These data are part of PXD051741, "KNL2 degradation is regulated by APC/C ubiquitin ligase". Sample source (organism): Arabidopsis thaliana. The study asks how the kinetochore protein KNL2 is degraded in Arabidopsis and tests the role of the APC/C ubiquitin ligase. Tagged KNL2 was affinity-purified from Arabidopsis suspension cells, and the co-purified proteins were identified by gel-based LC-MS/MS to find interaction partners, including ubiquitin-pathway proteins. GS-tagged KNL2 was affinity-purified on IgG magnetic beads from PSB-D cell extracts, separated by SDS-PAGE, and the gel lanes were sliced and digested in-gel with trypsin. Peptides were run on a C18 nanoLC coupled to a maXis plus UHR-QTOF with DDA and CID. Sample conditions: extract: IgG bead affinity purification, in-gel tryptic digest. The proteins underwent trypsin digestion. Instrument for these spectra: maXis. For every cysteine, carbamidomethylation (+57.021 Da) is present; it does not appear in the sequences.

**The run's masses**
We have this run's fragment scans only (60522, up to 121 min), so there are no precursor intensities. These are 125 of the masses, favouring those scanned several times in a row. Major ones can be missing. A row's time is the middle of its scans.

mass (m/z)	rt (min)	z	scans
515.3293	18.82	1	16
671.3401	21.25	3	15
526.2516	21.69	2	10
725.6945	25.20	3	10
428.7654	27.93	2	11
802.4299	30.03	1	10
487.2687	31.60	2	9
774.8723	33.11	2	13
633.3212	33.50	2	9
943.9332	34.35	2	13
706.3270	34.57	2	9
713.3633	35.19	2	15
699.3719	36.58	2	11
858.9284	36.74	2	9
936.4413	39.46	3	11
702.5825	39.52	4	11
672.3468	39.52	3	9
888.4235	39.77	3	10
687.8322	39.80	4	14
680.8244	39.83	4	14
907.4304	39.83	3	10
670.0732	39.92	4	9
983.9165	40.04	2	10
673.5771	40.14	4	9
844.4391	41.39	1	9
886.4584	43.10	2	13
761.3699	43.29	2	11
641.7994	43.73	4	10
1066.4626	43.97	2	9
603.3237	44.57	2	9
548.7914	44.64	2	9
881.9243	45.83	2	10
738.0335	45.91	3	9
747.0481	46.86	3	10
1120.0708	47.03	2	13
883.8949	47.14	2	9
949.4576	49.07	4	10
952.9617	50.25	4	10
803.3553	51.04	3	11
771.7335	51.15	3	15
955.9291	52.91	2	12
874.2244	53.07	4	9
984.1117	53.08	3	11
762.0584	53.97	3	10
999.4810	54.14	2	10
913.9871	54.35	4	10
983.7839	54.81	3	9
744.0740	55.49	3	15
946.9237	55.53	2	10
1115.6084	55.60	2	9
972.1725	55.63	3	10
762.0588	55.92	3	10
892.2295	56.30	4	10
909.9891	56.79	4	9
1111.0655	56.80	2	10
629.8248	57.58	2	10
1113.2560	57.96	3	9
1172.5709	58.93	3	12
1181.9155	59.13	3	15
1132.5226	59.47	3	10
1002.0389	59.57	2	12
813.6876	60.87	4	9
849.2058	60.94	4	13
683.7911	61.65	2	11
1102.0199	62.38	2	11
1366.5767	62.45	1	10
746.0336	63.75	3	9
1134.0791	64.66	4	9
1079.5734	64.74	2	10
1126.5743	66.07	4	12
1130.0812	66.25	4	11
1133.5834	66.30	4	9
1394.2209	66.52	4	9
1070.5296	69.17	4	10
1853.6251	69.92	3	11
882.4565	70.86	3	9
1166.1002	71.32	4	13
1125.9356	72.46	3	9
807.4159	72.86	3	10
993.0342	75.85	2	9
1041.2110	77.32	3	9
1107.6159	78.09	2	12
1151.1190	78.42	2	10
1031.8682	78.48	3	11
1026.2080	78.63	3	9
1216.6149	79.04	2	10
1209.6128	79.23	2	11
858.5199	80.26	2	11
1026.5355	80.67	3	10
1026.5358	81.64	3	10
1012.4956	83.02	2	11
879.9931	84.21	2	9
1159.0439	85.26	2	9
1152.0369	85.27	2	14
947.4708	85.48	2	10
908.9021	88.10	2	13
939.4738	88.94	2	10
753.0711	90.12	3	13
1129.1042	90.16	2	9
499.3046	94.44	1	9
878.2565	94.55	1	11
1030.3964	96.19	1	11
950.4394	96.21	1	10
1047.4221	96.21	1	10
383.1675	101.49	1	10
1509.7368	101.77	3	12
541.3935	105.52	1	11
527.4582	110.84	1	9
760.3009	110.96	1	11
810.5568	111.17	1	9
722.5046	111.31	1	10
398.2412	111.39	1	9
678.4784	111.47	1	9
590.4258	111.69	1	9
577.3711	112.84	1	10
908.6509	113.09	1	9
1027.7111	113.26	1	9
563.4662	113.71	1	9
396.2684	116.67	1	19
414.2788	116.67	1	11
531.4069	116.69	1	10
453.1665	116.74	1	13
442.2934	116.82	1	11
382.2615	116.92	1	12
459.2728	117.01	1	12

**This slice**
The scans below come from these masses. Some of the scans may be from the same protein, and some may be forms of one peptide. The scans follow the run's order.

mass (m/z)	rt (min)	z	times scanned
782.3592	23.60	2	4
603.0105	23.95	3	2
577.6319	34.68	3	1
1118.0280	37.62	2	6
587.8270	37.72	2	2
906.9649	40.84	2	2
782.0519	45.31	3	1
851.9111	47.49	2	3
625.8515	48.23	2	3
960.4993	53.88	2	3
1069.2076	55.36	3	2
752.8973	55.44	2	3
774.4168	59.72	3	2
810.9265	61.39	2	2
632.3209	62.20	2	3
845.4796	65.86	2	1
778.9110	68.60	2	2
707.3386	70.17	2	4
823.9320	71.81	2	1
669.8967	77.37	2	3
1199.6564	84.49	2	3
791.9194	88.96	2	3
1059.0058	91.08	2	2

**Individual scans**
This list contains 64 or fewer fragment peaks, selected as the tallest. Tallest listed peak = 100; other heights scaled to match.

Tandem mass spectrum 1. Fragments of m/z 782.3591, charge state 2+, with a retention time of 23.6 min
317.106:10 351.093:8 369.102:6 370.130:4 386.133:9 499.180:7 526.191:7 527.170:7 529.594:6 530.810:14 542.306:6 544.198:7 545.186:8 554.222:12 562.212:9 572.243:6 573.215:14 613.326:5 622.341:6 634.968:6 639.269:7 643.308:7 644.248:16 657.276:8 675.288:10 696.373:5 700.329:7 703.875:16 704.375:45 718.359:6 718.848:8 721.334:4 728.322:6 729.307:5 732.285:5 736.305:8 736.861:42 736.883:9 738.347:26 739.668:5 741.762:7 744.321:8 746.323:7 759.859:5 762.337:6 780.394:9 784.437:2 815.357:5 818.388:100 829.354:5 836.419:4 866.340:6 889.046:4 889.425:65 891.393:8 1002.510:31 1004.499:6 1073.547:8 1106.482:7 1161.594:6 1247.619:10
Top hit: NDSSSAIAPGSTDDVK
Match confidence: good
Next best: n/a
Protein: SIT4 phosphatase-associated family protein (At3g45190, F4J5I0)
Ions assigned:
818.388  y8
889.425  y9
1002.510  y10
573.215  int. PGSTDD
1247.619  y13
675.288  b7
317.106  b3
386.133  b4-H2O
562.212  b6
545.186  b6-NH3
1073.547  y11
657.276  b7-H2O
746.323  b8
544.198  b6-H2O
728.322  b8-H2O
729.307  b8-NH3
721.334  y7

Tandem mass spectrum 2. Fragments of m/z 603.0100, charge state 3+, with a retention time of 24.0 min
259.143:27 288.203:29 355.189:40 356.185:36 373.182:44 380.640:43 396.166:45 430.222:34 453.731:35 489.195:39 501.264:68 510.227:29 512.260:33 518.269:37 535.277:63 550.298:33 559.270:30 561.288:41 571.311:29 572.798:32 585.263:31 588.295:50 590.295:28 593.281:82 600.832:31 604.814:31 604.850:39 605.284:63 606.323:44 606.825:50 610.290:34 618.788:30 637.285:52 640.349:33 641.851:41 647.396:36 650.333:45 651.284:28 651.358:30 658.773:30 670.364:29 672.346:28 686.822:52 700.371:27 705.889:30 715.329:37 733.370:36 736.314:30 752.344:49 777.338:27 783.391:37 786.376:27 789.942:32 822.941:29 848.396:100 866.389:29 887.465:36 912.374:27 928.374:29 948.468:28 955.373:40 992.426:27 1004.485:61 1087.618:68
Top hit: KTFGTGKPETLLHHLK
Match confidence: tentative
Next best: n/a
Protein: Exocyst complex component SEC15B (SEC15B, F4JHH5), if the peptide is right
Ions assigned:
1087.618  y9
535.277  b5
518.269  b5-NH3
647.396  y5
705.889  b13²⁺
259.143  b5-H2O²⁺

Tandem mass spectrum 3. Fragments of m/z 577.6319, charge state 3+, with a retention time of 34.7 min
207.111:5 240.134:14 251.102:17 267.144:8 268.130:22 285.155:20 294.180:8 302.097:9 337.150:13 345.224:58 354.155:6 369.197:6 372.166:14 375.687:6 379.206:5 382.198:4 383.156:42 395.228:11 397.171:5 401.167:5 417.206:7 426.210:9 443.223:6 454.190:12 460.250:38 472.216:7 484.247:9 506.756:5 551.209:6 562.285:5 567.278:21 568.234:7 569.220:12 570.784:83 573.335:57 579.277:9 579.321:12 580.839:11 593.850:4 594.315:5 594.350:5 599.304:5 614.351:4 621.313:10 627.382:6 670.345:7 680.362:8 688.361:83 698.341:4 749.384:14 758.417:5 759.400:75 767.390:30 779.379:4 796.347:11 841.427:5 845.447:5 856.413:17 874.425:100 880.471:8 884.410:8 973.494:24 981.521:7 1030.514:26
Top hit: AYHIHQTLSLGDTFK
Match confidence: good
Next best: n/a
Protein: Exocyst complex component SEC15B (SEC15B, F4JHH5)
Ions assigned:
767.390  y7
567.278  y5
749.384  y7-H2O
372.166  b3
395.228  y3
426.210  b7²⁺
294.180  y2
680.362  y6
880.471  y8
417.206  b7-H2O²⁺
981.521  y9
354.155  b3-H2O
375.687  b6²⁺
207.111  a2

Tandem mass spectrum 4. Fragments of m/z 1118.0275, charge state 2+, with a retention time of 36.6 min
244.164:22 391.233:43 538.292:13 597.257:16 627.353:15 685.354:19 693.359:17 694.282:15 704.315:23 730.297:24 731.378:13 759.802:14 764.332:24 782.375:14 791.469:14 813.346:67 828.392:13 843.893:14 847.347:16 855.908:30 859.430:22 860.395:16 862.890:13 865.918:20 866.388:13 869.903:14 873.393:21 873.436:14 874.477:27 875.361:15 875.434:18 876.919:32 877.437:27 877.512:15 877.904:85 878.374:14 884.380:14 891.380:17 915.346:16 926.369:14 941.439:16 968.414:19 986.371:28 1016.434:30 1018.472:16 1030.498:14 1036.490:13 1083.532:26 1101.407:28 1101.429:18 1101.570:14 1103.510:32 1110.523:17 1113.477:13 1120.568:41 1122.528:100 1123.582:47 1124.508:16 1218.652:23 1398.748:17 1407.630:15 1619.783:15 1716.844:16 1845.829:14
Top hit: GAATDAQN(+0.98)GGTENQQSTIVFPK
Match confidence: tentative
Next best: GAATDAQ(+0.98)NGGTENQQSTIVFPK (speculative)
Too few site-determining ions to place the modification firmly.
Protein: Heat shock 70 kDa protein 15 (HSP70-15, F4HQD4), if the peptide is right
Ions assigned for the leading candidate:
391.233  y3
730.297  b8
244.164  y2
865.918  y16-H2O²⁺
597.257  b7-H2O
1018.472  y19²⁺
791.469  y7

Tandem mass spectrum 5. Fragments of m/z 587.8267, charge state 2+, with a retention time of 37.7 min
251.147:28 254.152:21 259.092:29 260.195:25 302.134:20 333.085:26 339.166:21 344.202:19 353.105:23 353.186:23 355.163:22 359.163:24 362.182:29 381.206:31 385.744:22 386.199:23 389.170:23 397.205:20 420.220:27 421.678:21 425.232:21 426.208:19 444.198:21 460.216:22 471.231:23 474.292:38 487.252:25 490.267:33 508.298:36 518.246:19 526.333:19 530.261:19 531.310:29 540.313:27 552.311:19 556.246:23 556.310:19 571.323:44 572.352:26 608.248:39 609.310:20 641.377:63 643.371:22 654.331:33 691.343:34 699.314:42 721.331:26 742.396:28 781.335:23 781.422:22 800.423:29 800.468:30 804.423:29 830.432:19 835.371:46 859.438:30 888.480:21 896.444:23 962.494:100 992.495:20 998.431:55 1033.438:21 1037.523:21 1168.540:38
Top hit: IVGTLCGDLVK
Match confidence: good
Next best: n/a
Protein: Exocyst complex component SEC15B (SEC15B, F4JHH5)
Ions assigned:
962.494  y9
474.292  y4
691.343  y6
804.423  y7
531.310  y5

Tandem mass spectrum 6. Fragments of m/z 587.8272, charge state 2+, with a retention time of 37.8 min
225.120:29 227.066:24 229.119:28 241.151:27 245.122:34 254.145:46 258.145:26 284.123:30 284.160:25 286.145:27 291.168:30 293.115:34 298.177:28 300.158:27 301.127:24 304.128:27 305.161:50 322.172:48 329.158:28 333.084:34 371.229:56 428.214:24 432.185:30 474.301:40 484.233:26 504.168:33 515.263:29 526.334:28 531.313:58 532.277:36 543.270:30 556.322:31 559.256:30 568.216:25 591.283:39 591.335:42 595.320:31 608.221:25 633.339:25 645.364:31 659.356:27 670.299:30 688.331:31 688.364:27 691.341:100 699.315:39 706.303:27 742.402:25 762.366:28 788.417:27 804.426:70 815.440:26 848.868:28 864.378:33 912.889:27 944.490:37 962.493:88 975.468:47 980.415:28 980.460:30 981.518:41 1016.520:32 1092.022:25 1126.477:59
Same precursor as scan 5 and at about the same time. Shared peaks include that scan's y5, y6, y7 and y9.
Top hit: IVGTLCGDLVK
Match confidence: firm
Next best: n/a
Protein: Exocyst complex component SEC15B (SEC15B, F4JHH5)
Ions assigned:
691.341  y6
962.493  y9
804.426  y7
531.313  y5
371.229  b4
944.490  y9-H2O
333.084  int. CGD
258.145  int. VGT

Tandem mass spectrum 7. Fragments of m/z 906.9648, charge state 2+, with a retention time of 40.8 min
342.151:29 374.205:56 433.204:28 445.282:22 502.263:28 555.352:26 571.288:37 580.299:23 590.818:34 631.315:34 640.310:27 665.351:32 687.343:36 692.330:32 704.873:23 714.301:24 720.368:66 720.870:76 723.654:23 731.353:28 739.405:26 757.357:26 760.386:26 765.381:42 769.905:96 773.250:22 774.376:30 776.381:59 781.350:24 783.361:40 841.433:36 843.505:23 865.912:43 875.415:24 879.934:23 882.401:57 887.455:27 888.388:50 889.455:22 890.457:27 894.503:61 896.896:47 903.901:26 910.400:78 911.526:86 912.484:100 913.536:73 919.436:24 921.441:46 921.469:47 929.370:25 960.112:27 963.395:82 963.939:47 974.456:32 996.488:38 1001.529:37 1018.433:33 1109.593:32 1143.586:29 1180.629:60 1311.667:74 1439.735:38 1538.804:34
Top hit: LISTSVHGVSQAMQVAAN
Match confidence: fair
Next best: n/a
Protein: Exocyst complex component SEC15B (SEC15B, F4JHH5), if the peptide is right
Ions assigned:
769.905  b15²⁺
720.870  b14²⁺+i
1311.667  b13
720.368  b14²⁺
894.503  b9
1180.629  b12
374.205  y4
1439.735  b14
841.433  y17-H2O²⁺
590.818  b12²⁺
1538.804  b15
1109.593  b11
502.263  y5
919.436  y9

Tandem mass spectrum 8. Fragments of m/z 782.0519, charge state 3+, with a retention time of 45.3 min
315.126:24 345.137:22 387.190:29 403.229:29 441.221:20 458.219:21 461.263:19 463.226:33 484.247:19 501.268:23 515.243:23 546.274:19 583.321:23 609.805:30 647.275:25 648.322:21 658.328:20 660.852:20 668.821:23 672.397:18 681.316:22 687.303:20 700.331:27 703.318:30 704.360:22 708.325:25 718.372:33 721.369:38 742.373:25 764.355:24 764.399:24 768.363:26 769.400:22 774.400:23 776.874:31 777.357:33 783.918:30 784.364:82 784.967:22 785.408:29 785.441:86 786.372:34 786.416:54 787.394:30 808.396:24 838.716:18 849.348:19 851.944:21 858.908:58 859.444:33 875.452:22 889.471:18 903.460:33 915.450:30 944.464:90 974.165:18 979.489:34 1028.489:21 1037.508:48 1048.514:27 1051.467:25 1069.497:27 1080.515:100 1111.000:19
Top hit: ALSDAGLTVEDVHM(+15.99)VEVVGSGSR
Match confidence: good
Next best: n/a
Protein: Heat shock 70 kDa protein 15 (HSP70-15, F4HQD4)
Ions assigned:
1080.515  y21²⁺
858.908  y16²⁺
979.489  y19²⁺
463.226  y5
915.450  y17²⁺
387.190  b4
1048.514  y21-CH4SO²⁺
808.396  y15²⁺
515.243  b6
458.219  b5
1028.489  y20-NH3²⁺
889.471  y9

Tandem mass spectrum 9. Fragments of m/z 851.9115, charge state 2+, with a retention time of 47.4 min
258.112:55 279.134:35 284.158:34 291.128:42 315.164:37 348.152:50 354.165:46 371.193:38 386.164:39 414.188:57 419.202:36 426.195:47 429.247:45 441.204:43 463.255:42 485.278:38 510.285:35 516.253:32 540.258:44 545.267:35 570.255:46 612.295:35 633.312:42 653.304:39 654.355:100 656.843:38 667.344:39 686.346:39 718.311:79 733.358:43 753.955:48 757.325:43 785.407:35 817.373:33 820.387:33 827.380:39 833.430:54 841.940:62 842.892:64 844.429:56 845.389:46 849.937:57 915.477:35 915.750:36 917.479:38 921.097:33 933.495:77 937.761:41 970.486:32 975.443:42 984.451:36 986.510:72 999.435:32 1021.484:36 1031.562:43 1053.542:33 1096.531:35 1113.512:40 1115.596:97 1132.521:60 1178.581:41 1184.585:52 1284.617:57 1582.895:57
Top hit: FRDPSDSIFGTFGTR
Match confidence: good
Next best: n/a
Protein: Exocyst complex component SEC15B (SEC15B, F4JHH5)
Ions assigned:
718.311  b6
1284.617  y12
419.202  b3
516.253  b4

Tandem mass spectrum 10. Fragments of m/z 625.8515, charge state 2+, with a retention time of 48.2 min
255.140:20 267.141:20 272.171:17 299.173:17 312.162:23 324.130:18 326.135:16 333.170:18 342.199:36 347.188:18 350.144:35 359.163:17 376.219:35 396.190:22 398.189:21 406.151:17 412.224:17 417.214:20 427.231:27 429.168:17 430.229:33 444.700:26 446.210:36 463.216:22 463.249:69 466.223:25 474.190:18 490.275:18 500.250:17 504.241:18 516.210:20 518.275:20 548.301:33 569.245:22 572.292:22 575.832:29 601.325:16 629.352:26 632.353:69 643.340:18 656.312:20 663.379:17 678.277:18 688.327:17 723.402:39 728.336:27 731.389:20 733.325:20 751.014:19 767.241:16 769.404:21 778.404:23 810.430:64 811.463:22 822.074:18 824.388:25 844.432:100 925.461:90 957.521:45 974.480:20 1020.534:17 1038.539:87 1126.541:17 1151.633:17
Top hit: VLLDSFISTQK
Match confidence: firm
Next best: n/a
Protein: DNA replication licensing factor MCM2 (MCM2, Q9LPD9)
Ions assigned:
925.461  y8
1038.539  y9
463.249  y4
810.430  y7
723.402  y6
342.199  int. LLD
376.219  y3
430.229  int. ISTQ
463.216  int. LDSF
1020.534  y9-H2O
1151.633  y10

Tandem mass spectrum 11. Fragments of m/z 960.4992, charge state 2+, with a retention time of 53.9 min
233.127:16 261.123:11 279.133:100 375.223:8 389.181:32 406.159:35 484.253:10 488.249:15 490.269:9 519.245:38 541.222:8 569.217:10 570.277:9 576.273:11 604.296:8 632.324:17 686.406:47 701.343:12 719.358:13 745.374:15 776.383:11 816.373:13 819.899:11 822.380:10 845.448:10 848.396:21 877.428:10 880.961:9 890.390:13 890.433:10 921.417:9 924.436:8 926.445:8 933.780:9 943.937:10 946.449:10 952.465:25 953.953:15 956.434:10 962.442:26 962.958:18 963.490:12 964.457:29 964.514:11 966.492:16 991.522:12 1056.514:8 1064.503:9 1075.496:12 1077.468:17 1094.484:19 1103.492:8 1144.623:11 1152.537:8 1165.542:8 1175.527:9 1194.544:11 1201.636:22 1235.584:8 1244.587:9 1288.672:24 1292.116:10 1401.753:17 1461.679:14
Top hit: FEEIISGSNSGLPTIEVK
Match confidence: good
Next best: n/a
Protein: DNA replication licensing factor MCM2 (MCM2, Q9LPD9)
Ions assigned:
686.406  y6
519.245  b4
406.159  b3
1288.672  y13
1201.636  y12
1401.753  y14
632.324  b5
719.358  b6
701.343  b6-H2O
1144.623  y11
776.383  b7
375.223  y3
1103.492  b11-H2O

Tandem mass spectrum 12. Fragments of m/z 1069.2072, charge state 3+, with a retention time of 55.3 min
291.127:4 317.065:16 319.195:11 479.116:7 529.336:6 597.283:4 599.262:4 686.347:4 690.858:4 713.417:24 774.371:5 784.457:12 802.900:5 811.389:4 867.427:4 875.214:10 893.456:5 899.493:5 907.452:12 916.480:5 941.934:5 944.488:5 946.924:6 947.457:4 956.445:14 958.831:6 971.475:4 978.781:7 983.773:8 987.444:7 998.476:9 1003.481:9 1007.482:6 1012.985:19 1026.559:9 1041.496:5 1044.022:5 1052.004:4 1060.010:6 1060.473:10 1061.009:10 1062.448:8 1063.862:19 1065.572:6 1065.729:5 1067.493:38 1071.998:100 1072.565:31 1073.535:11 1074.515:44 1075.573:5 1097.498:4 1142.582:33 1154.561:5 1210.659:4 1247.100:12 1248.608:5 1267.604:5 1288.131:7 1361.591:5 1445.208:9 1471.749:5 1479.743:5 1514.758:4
Top hit: LSPSNSLEVHANAAETLCTIAQNAPSPLATK
Match confidence: good
Next best: n/a
Protein: SIT4 phosphatase-associated family protein (At3g45190, F4J5I0)
Ions assigned:
713.417  y7
1247.100  b24²⁺
784.457  y8
319.195  y3
998.476  b19²⁺
1026.559  y10
529.336  y5
1154.561  b22²⁺
1479.743  b29²⁺
1471.749  y14
811.389  b16²⁺
1210.659  y12

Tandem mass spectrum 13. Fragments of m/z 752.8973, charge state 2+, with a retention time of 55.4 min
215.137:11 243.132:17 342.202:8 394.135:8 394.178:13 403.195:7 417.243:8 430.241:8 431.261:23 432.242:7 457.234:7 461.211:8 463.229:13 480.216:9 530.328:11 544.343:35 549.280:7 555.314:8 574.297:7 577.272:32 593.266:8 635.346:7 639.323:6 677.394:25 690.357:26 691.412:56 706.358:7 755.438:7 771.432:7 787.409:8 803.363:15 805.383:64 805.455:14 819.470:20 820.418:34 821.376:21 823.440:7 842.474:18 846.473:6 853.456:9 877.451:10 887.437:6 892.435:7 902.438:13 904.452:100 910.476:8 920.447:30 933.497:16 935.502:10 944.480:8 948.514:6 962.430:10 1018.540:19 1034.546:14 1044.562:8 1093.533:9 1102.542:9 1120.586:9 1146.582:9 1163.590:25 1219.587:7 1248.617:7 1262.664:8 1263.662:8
Top hit: LEVETLWDTAVTK
Match confidence: good
Next best: n/a
Protein: Exocyst complex component SEC15B (SEC15B, F4JHH5)
Ions assigned:
820.418  y7
1163.590  y10
243.132  b2
933.497  y8
1034.546  y9
215.137  a2
342.202  b3
1263.662  y11+i
1262.664  y11

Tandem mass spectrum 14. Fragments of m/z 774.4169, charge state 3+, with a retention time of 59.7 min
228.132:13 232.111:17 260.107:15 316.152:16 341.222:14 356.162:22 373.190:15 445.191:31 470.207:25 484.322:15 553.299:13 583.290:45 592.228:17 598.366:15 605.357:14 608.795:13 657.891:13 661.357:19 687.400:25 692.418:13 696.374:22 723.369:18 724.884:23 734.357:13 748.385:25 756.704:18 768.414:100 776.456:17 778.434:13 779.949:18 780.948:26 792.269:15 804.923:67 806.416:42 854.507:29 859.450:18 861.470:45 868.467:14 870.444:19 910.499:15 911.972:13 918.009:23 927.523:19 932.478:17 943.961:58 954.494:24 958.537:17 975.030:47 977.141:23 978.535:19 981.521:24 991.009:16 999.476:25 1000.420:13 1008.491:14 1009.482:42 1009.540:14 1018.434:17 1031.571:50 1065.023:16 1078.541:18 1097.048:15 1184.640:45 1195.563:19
Top hit: QMINLLLSSHPENFVNPVIR
Match confidence: firm
Next best: n/a
Protein: Exocyst complex component SEC15B (SEC15B, F4JHH5)
Ions assigned:
768.414  p-H2O³⁺
804.923  y14²⁺
1031.571  y18²⁺
975.030  y17²⁺
1184.640  y10
583.290  b5-NH3
861.470  y15²⁺
748.385  y13²⁺
470.207  b4-NH3
918.009  y16²⁺
696.374  b6-NH3
356.162  b3-NH3
661.357  y11²⁺
958.537  y8
232.111  a2
598.366  y5
484.322  y4
260.107  b2
373.190  b3
228.132  int. IN

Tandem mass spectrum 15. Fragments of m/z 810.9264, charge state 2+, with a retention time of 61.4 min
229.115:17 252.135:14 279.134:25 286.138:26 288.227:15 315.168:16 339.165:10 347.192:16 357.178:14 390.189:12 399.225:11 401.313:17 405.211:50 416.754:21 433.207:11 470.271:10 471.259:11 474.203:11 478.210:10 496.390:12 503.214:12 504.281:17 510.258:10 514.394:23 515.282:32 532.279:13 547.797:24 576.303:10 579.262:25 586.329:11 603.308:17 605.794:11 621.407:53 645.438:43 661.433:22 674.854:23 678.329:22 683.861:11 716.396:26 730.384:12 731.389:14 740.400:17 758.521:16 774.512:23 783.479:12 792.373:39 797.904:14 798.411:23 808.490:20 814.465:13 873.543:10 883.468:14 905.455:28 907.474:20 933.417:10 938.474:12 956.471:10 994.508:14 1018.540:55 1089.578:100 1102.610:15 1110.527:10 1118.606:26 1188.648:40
Top hit: LGDFVALLNVTSDEK
Match confidence: firm
Next best: n/a
Protein: SIT4 phosphatase-associated family protein (At3g45190, F4J5I0)
Ions assigned:
1089.578  y10
1018.540  y9
405.211  a4
1188.648  y11
792.373  y7
905.455  y8
716.396  b7
286.138  b3
579.262  y5
678.329  y6
504.281  a5
603.308  b6
315.168  int. NVT
532.279  b5
433.207  b4
478.210  y4

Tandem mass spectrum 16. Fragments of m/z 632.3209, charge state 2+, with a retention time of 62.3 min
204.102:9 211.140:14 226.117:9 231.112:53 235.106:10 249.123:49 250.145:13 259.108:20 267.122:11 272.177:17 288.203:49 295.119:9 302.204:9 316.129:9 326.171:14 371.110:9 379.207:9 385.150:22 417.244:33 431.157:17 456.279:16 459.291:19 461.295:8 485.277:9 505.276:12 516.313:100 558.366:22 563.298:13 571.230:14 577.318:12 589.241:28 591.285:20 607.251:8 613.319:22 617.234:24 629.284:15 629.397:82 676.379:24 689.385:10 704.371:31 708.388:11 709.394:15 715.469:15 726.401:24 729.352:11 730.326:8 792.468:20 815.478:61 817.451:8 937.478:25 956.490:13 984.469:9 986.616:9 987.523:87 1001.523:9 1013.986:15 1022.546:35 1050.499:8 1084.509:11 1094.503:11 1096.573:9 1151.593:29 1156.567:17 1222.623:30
Top hit: EFGDWLVEIR
Match confidence: firm
Next best: n/a
Protein: Exocyst complex component SEC15B (SEC15B, F4JHH5)
Ions assigned:
516.313  y4
987.523  y8
629.397  y5
815.478  y6
249.123  a2
288.203  y2
417.244  y3
617.234  b5-H2O
259.108  b2-H2O
431.157  b4-H2O
316.129  b3-H2O

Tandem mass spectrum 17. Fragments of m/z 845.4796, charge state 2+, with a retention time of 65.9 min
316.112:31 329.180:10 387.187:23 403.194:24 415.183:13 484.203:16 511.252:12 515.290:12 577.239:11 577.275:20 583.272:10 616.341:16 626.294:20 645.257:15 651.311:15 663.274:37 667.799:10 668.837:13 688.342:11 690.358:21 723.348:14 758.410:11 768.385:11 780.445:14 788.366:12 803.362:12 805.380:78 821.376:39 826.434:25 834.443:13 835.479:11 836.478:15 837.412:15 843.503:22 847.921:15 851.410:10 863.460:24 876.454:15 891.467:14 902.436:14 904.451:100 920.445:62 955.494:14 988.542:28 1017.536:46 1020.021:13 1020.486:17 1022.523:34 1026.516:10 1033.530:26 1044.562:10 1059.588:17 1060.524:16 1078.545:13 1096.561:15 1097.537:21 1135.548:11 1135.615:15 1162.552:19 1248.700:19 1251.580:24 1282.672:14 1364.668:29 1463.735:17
Top hit: VQTLLFSATLPSWVK
Match confidence: good
Next best: n/a
Protein: DEAD-box ATP-dependent RNA helicase 7 (RH7, Q39189)
Ions assigned:
988.542  y9
1248.700  y11
616.341  y5
836.478  p-H2O²⁺
1135.615  y10
329.180  b3

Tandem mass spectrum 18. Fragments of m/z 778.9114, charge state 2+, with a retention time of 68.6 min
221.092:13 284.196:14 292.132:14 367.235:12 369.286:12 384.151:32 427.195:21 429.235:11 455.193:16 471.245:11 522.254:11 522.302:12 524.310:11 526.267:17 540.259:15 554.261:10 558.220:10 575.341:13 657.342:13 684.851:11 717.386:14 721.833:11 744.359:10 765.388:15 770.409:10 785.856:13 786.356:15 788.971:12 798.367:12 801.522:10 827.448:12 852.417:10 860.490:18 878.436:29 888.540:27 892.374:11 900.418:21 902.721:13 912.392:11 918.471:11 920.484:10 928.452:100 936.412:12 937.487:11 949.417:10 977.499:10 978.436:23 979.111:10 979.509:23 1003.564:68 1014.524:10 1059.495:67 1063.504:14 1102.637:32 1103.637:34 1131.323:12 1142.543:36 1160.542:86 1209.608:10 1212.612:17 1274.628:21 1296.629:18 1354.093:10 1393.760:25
Top hit: YGYAVDSLLEVLSK
Match confidence: firm
Next best: n/a
Protein: Exocyst complex component SEC15B (SEC15B, F4JHH5)
Ions assigned:
1003.564  y9
1103.637  y10+i
1102.637  y10
888.540  y8
1393.760  y13
427.195  a4
526.267  a5
455.193  b4
221.092  b2
575.341  y5
429.235  int. DSLL
554.261  b5
Apparently also in the isolation window: LGLLTMYDQFLSR/2 at m/z 778.91, with b3 284.196, y4 522.302, y6 765.388, y7 928.452, y8 1059.495, y9 1160.542

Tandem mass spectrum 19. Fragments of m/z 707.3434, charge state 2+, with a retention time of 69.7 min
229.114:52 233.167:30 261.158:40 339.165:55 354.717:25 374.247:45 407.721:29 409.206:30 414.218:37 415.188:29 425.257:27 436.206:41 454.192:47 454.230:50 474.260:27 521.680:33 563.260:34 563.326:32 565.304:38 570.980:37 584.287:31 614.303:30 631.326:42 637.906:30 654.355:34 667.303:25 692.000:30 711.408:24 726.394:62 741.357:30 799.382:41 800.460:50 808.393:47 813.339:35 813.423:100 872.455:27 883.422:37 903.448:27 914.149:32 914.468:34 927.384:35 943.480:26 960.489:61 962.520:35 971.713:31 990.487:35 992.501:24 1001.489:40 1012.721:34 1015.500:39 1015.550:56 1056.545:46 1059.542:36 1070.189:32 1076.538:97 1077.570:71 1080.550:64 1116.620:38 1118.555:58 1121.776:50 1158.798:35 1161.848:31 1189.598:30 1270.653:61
Top hit: (-17.03)-QNLDFSYLQFR
Match confidence: good
Next best: n/a
Protein: DEAD-box ATP-dependent RNA helicase 7 (RH7, Q39189)
Ions assigned:
813.423  y6
726.394  y5
960.489  y7
339.165  b3
454.192  b4
563.326  y4

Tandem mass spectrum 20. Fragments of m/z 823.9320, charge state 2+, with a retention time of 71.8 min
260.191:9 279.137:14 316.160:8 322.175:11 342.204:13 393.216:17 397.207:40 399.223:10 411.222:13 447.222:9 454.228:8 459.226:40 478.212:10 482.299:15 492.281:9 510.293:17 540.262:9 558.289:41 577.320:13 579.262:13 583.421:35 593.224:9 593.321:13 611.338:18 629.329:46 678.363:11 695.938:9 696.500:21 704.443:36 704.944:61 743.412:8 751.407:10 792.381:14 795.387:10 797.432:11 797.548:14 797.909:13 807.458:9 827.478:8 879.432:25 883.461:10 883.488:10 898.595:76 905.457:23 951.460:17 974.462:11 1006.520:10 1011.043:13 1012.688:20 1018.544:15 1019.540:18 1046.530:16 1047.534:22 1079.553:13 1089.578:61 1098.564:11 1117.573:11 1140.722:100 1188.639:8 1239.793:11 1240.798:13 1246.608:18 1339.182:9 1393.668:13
Against scan 15, the neutral mass is about 26.01 Da heavier. The peaks in common include scan 15's y4, y5, y7, y8, y9, y10 and y11. Shifted by that mass: that scan's b4 to 459.226, b5 to 558.289, b6 to 629.329.
Top hit: (+26.02)-LGDFVALLNVTSDEK
Match confidence: good
Next best: n/a
Protein: SIT4 phosphatase-associated family protein (At3g45190, F4J5I0)
Ions assigned:
1089.578  y10
629.329  b6
558.289  b5
459.226  b4
905.457  y8
1019.540  y9+i
1018.544  y9
792.381  y7
579.262  y5
478.212  y4
1188.639  y11

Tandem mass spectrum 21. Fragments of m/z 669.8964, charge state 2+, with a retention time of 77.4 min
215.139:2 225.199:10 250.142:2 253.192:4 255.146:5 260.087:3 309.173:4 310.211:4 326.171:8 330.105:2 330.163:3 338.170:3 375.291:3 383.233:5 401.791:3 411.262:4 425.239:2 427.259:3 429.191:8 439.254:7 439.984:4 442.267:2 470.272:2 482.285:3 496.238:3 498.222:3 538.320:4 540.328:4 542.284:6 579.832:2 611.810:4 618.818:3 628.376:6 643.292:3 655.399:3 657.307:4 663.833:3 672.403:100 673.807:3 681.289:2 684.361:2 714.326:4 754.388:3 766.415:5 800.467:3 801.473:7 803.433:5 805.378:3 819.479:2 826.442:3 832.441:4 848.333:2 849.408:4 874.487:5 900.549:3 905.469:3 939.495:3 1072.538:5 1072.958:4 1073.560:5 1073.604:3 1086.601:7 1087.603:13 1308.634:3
Top hit: (+26.02)-LLGEVLDEALLK
Match confidence: tentative
Next best: n/a
Protein: Exocyst complex component SEC15B (SEC15B, F4JHH5), if the peptide is right
Ions assigned:
225.199  a2
1086.601  y10
439.254  b4
801.473  y7
253.192  b2
538.320  b5
411.262  a4
310.211  b3
900.549  y8
442.267  y8-NH3²⁺

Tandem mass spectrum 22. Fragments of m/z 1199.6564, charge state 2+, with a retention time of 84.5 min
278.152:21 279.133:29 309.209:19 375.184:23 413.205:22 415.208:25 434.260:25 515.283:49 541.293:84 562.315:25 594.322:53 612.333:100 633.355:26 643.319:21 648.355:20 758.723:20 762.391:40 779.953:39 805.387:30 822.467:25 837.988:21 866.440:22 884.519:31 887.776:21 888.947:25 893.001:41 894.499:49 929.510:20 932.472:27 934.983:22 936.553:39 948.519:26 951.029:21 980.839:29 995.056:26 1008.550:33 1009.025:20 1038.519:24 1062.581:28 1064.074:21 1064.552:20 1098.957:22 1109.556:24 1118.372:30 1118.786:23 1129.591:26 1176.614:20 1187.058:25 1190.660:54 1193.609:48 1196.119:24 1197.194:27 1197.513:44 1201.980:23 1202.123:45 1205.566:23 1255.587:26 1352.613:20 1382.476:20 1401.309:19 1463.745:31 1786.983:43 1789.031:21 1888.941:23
Top hit: (+42.01)-LQSVAAPLLSSLDSLVEAQTVSK
Match confidence: speculative
Next best: n/a
Protein: Exocyst complex component SEC15B (SEC15B, F4JHH5), if the peptide is right
Ions assigned:
612.333  b6
541.293  b5
1190.660  p-H2O²⁺
594.322  b6-H2O
1786.983  y17
762.391  y7
1463.745  y14
633.355  y6
434.260  y4
562.315  y5
822.467  b8
1176.614  y11
929.510  y18²⁺

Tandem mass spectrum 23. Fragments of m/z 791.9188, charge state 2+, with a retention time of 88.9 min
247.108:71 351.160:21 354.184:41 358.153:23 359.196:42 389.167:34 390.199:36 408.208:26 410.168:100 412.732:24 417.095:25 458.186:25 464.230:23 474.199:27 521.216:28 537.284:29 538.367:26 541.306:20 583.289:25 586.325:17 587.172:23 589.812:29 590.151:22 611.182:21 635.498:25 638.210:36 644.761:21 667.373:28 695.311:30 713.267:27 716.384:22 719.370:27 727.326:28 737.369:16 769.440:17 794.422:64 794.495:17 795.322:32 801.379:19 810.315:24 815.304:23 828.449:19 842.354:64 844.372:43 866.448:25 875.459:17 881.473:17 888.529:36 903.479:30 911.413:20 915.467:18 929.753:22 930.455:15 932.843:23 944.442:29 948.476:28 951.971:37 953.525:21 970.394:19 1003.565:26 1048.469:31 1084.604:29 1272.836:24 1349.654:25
Top hit: unknown

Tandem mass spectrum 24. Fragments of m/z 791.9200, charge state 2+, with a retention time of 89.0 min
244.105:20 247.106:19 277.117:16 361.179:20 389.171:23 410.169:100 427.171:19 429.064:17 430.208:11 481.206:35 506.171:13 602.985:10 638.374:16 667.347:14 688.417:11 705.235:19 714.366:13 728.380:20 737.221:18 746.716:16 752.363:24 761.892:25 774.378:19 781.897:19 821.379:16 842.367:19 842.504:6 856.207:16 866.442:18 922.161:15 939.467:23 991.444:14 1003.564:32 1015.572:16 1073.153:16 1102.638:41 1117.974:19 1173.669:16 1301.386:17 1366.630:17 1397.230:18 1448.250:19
Top hit: (+26.02)-YGYAVDSLLEVLSK
Match confidence: tentative
Next best: n/a
Protein: Exocyst complex component SEC15B (SEC15B, F4JHH5), if the peptide is right
Ions assigned:
410.169  b3
1102.638  y10
481.206  b4
1003.564  y9
247.106  b2
1173.669  y11
688.417  y6

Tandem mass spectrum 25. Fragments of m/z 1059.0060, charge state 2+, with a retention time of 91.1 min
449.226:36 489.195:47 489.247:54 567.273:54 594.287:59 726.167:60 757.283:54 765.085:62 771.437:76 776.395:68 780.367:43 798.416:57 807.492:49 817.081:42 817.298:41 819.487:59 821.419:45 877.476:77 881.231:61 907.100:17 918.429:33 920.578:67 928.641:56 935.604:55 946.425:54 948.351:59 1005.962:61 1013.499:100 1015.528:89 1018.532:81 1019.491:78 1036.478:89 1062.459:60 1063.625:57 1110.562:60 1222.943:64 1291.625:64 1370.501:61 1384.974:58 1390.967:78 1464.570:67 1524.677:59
Top hit: no reliable match

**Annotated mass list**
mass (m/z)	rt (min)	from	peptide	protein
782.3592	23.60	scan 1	NDSSSAIAPGSTDDVK	SIT4 phosphatase-associated family protein (F4J5I0)
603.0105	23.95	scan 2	KTFGTGKPETLLHHLK (only a guess)	SEC15B, if the peptide is right
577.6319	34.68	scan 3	AYHIHQTLSLGDTFK	SEC15B
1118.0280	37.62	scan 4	GAATDAQN(+0.98)GGTENQQSTIVFPK (uncertain)	HSP70-15, if the peptide is right
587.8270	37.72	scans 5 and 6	IVGTLCGDLVK	SEC15B
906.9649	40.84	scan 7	LISTSVHGVSQAMQVAAN (uncertain)	SEC15B, if the peptide is right
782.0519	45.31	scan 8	ALSDAGLTVEDVHM(+15.99)VEVVGSGSR	HSP70-15
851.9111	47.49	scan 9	FRDPSDSIFGTFGTR	SEC15B
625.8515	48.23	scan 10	VLLDSFISTQK	MCM2
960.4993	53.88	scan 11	FEEIISGSNSGLPTIEVK	MCM2
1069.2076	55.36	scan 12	LSPSNSLEVHANAAETLCTIAQNAPSPLATK	SIT4 phosphatase-associated family protein (F4J5I0)
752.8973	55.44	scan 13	LEVETLWDTAVTK	SEC15B
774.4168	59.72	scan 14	QMINLLLSSHPENFVNPVIR	SEC15B
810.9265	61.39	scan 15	LGDFVALLNVTSDEK	SIT4 phosphatase-associated family protein (F4J5I0)
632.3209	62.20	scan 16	EFGDWLVEIR	SEC15B
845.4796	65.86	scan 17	VQTLLFSATLPSWVK	RH7
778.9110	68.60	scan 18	YGYAVDSLLEVLSK	SEC15B
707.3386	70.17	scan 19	(-17.03)-QNLDFSYLQFR	RH7
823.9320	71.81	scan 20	(+26.02)-LGDFVALLNVTSDEK	SIT4 phosphatase-associated family protein (F4J5I0)
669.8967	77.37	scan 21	(+26.02)-LLGEVLDEALLK (only a guess)	SEC15B, if the peptide is right
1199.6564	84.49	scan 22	(+42.01)-LQSVAAPLLSSLDSLVEAQTVSK (only a guess)	SEC15B, if the peptide is right
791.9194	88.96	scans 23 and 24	(+26.02)-YGYAVDSLLEVLSK (only a guess)	SEC15B, if the peptide is right
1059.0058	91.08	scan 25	unknown	-

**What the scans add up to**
- Scans 1, 12, 15 and 20: 3 peptides of SIT4 phosphatase-associated family protein (At3g45190, F4J5I0). These scans cover residues 201-231, 305-319 and 676-691 of its 789 residues.
- Scans 3, 5, 6, 9, 13, 14, 16 and 18: 7 peptides of Exocyst complex component SEC15B (SEC15B, F4JHH5). These scans cover residues 208-217, 298-312, 350-362, 397-410, 658-668, 713-732 and 751-765 of its 787 residues. Scans 2, 7, 21, 22 and 24 may belong here too.
- Scans 10 and 11: 2 peptides of DNA replication licensing factor MCM2 (MCM2, Q9LPD9). These scans cover residues 822-832 and 871-888 of its 936 residues.
- Scans 17 and 19: 2 peptides of DEAD-box ATP-dependent RNA helicase 7 (RH7, Q39189). These scans cover residues 242-252 and 282-296 of its 671 residues.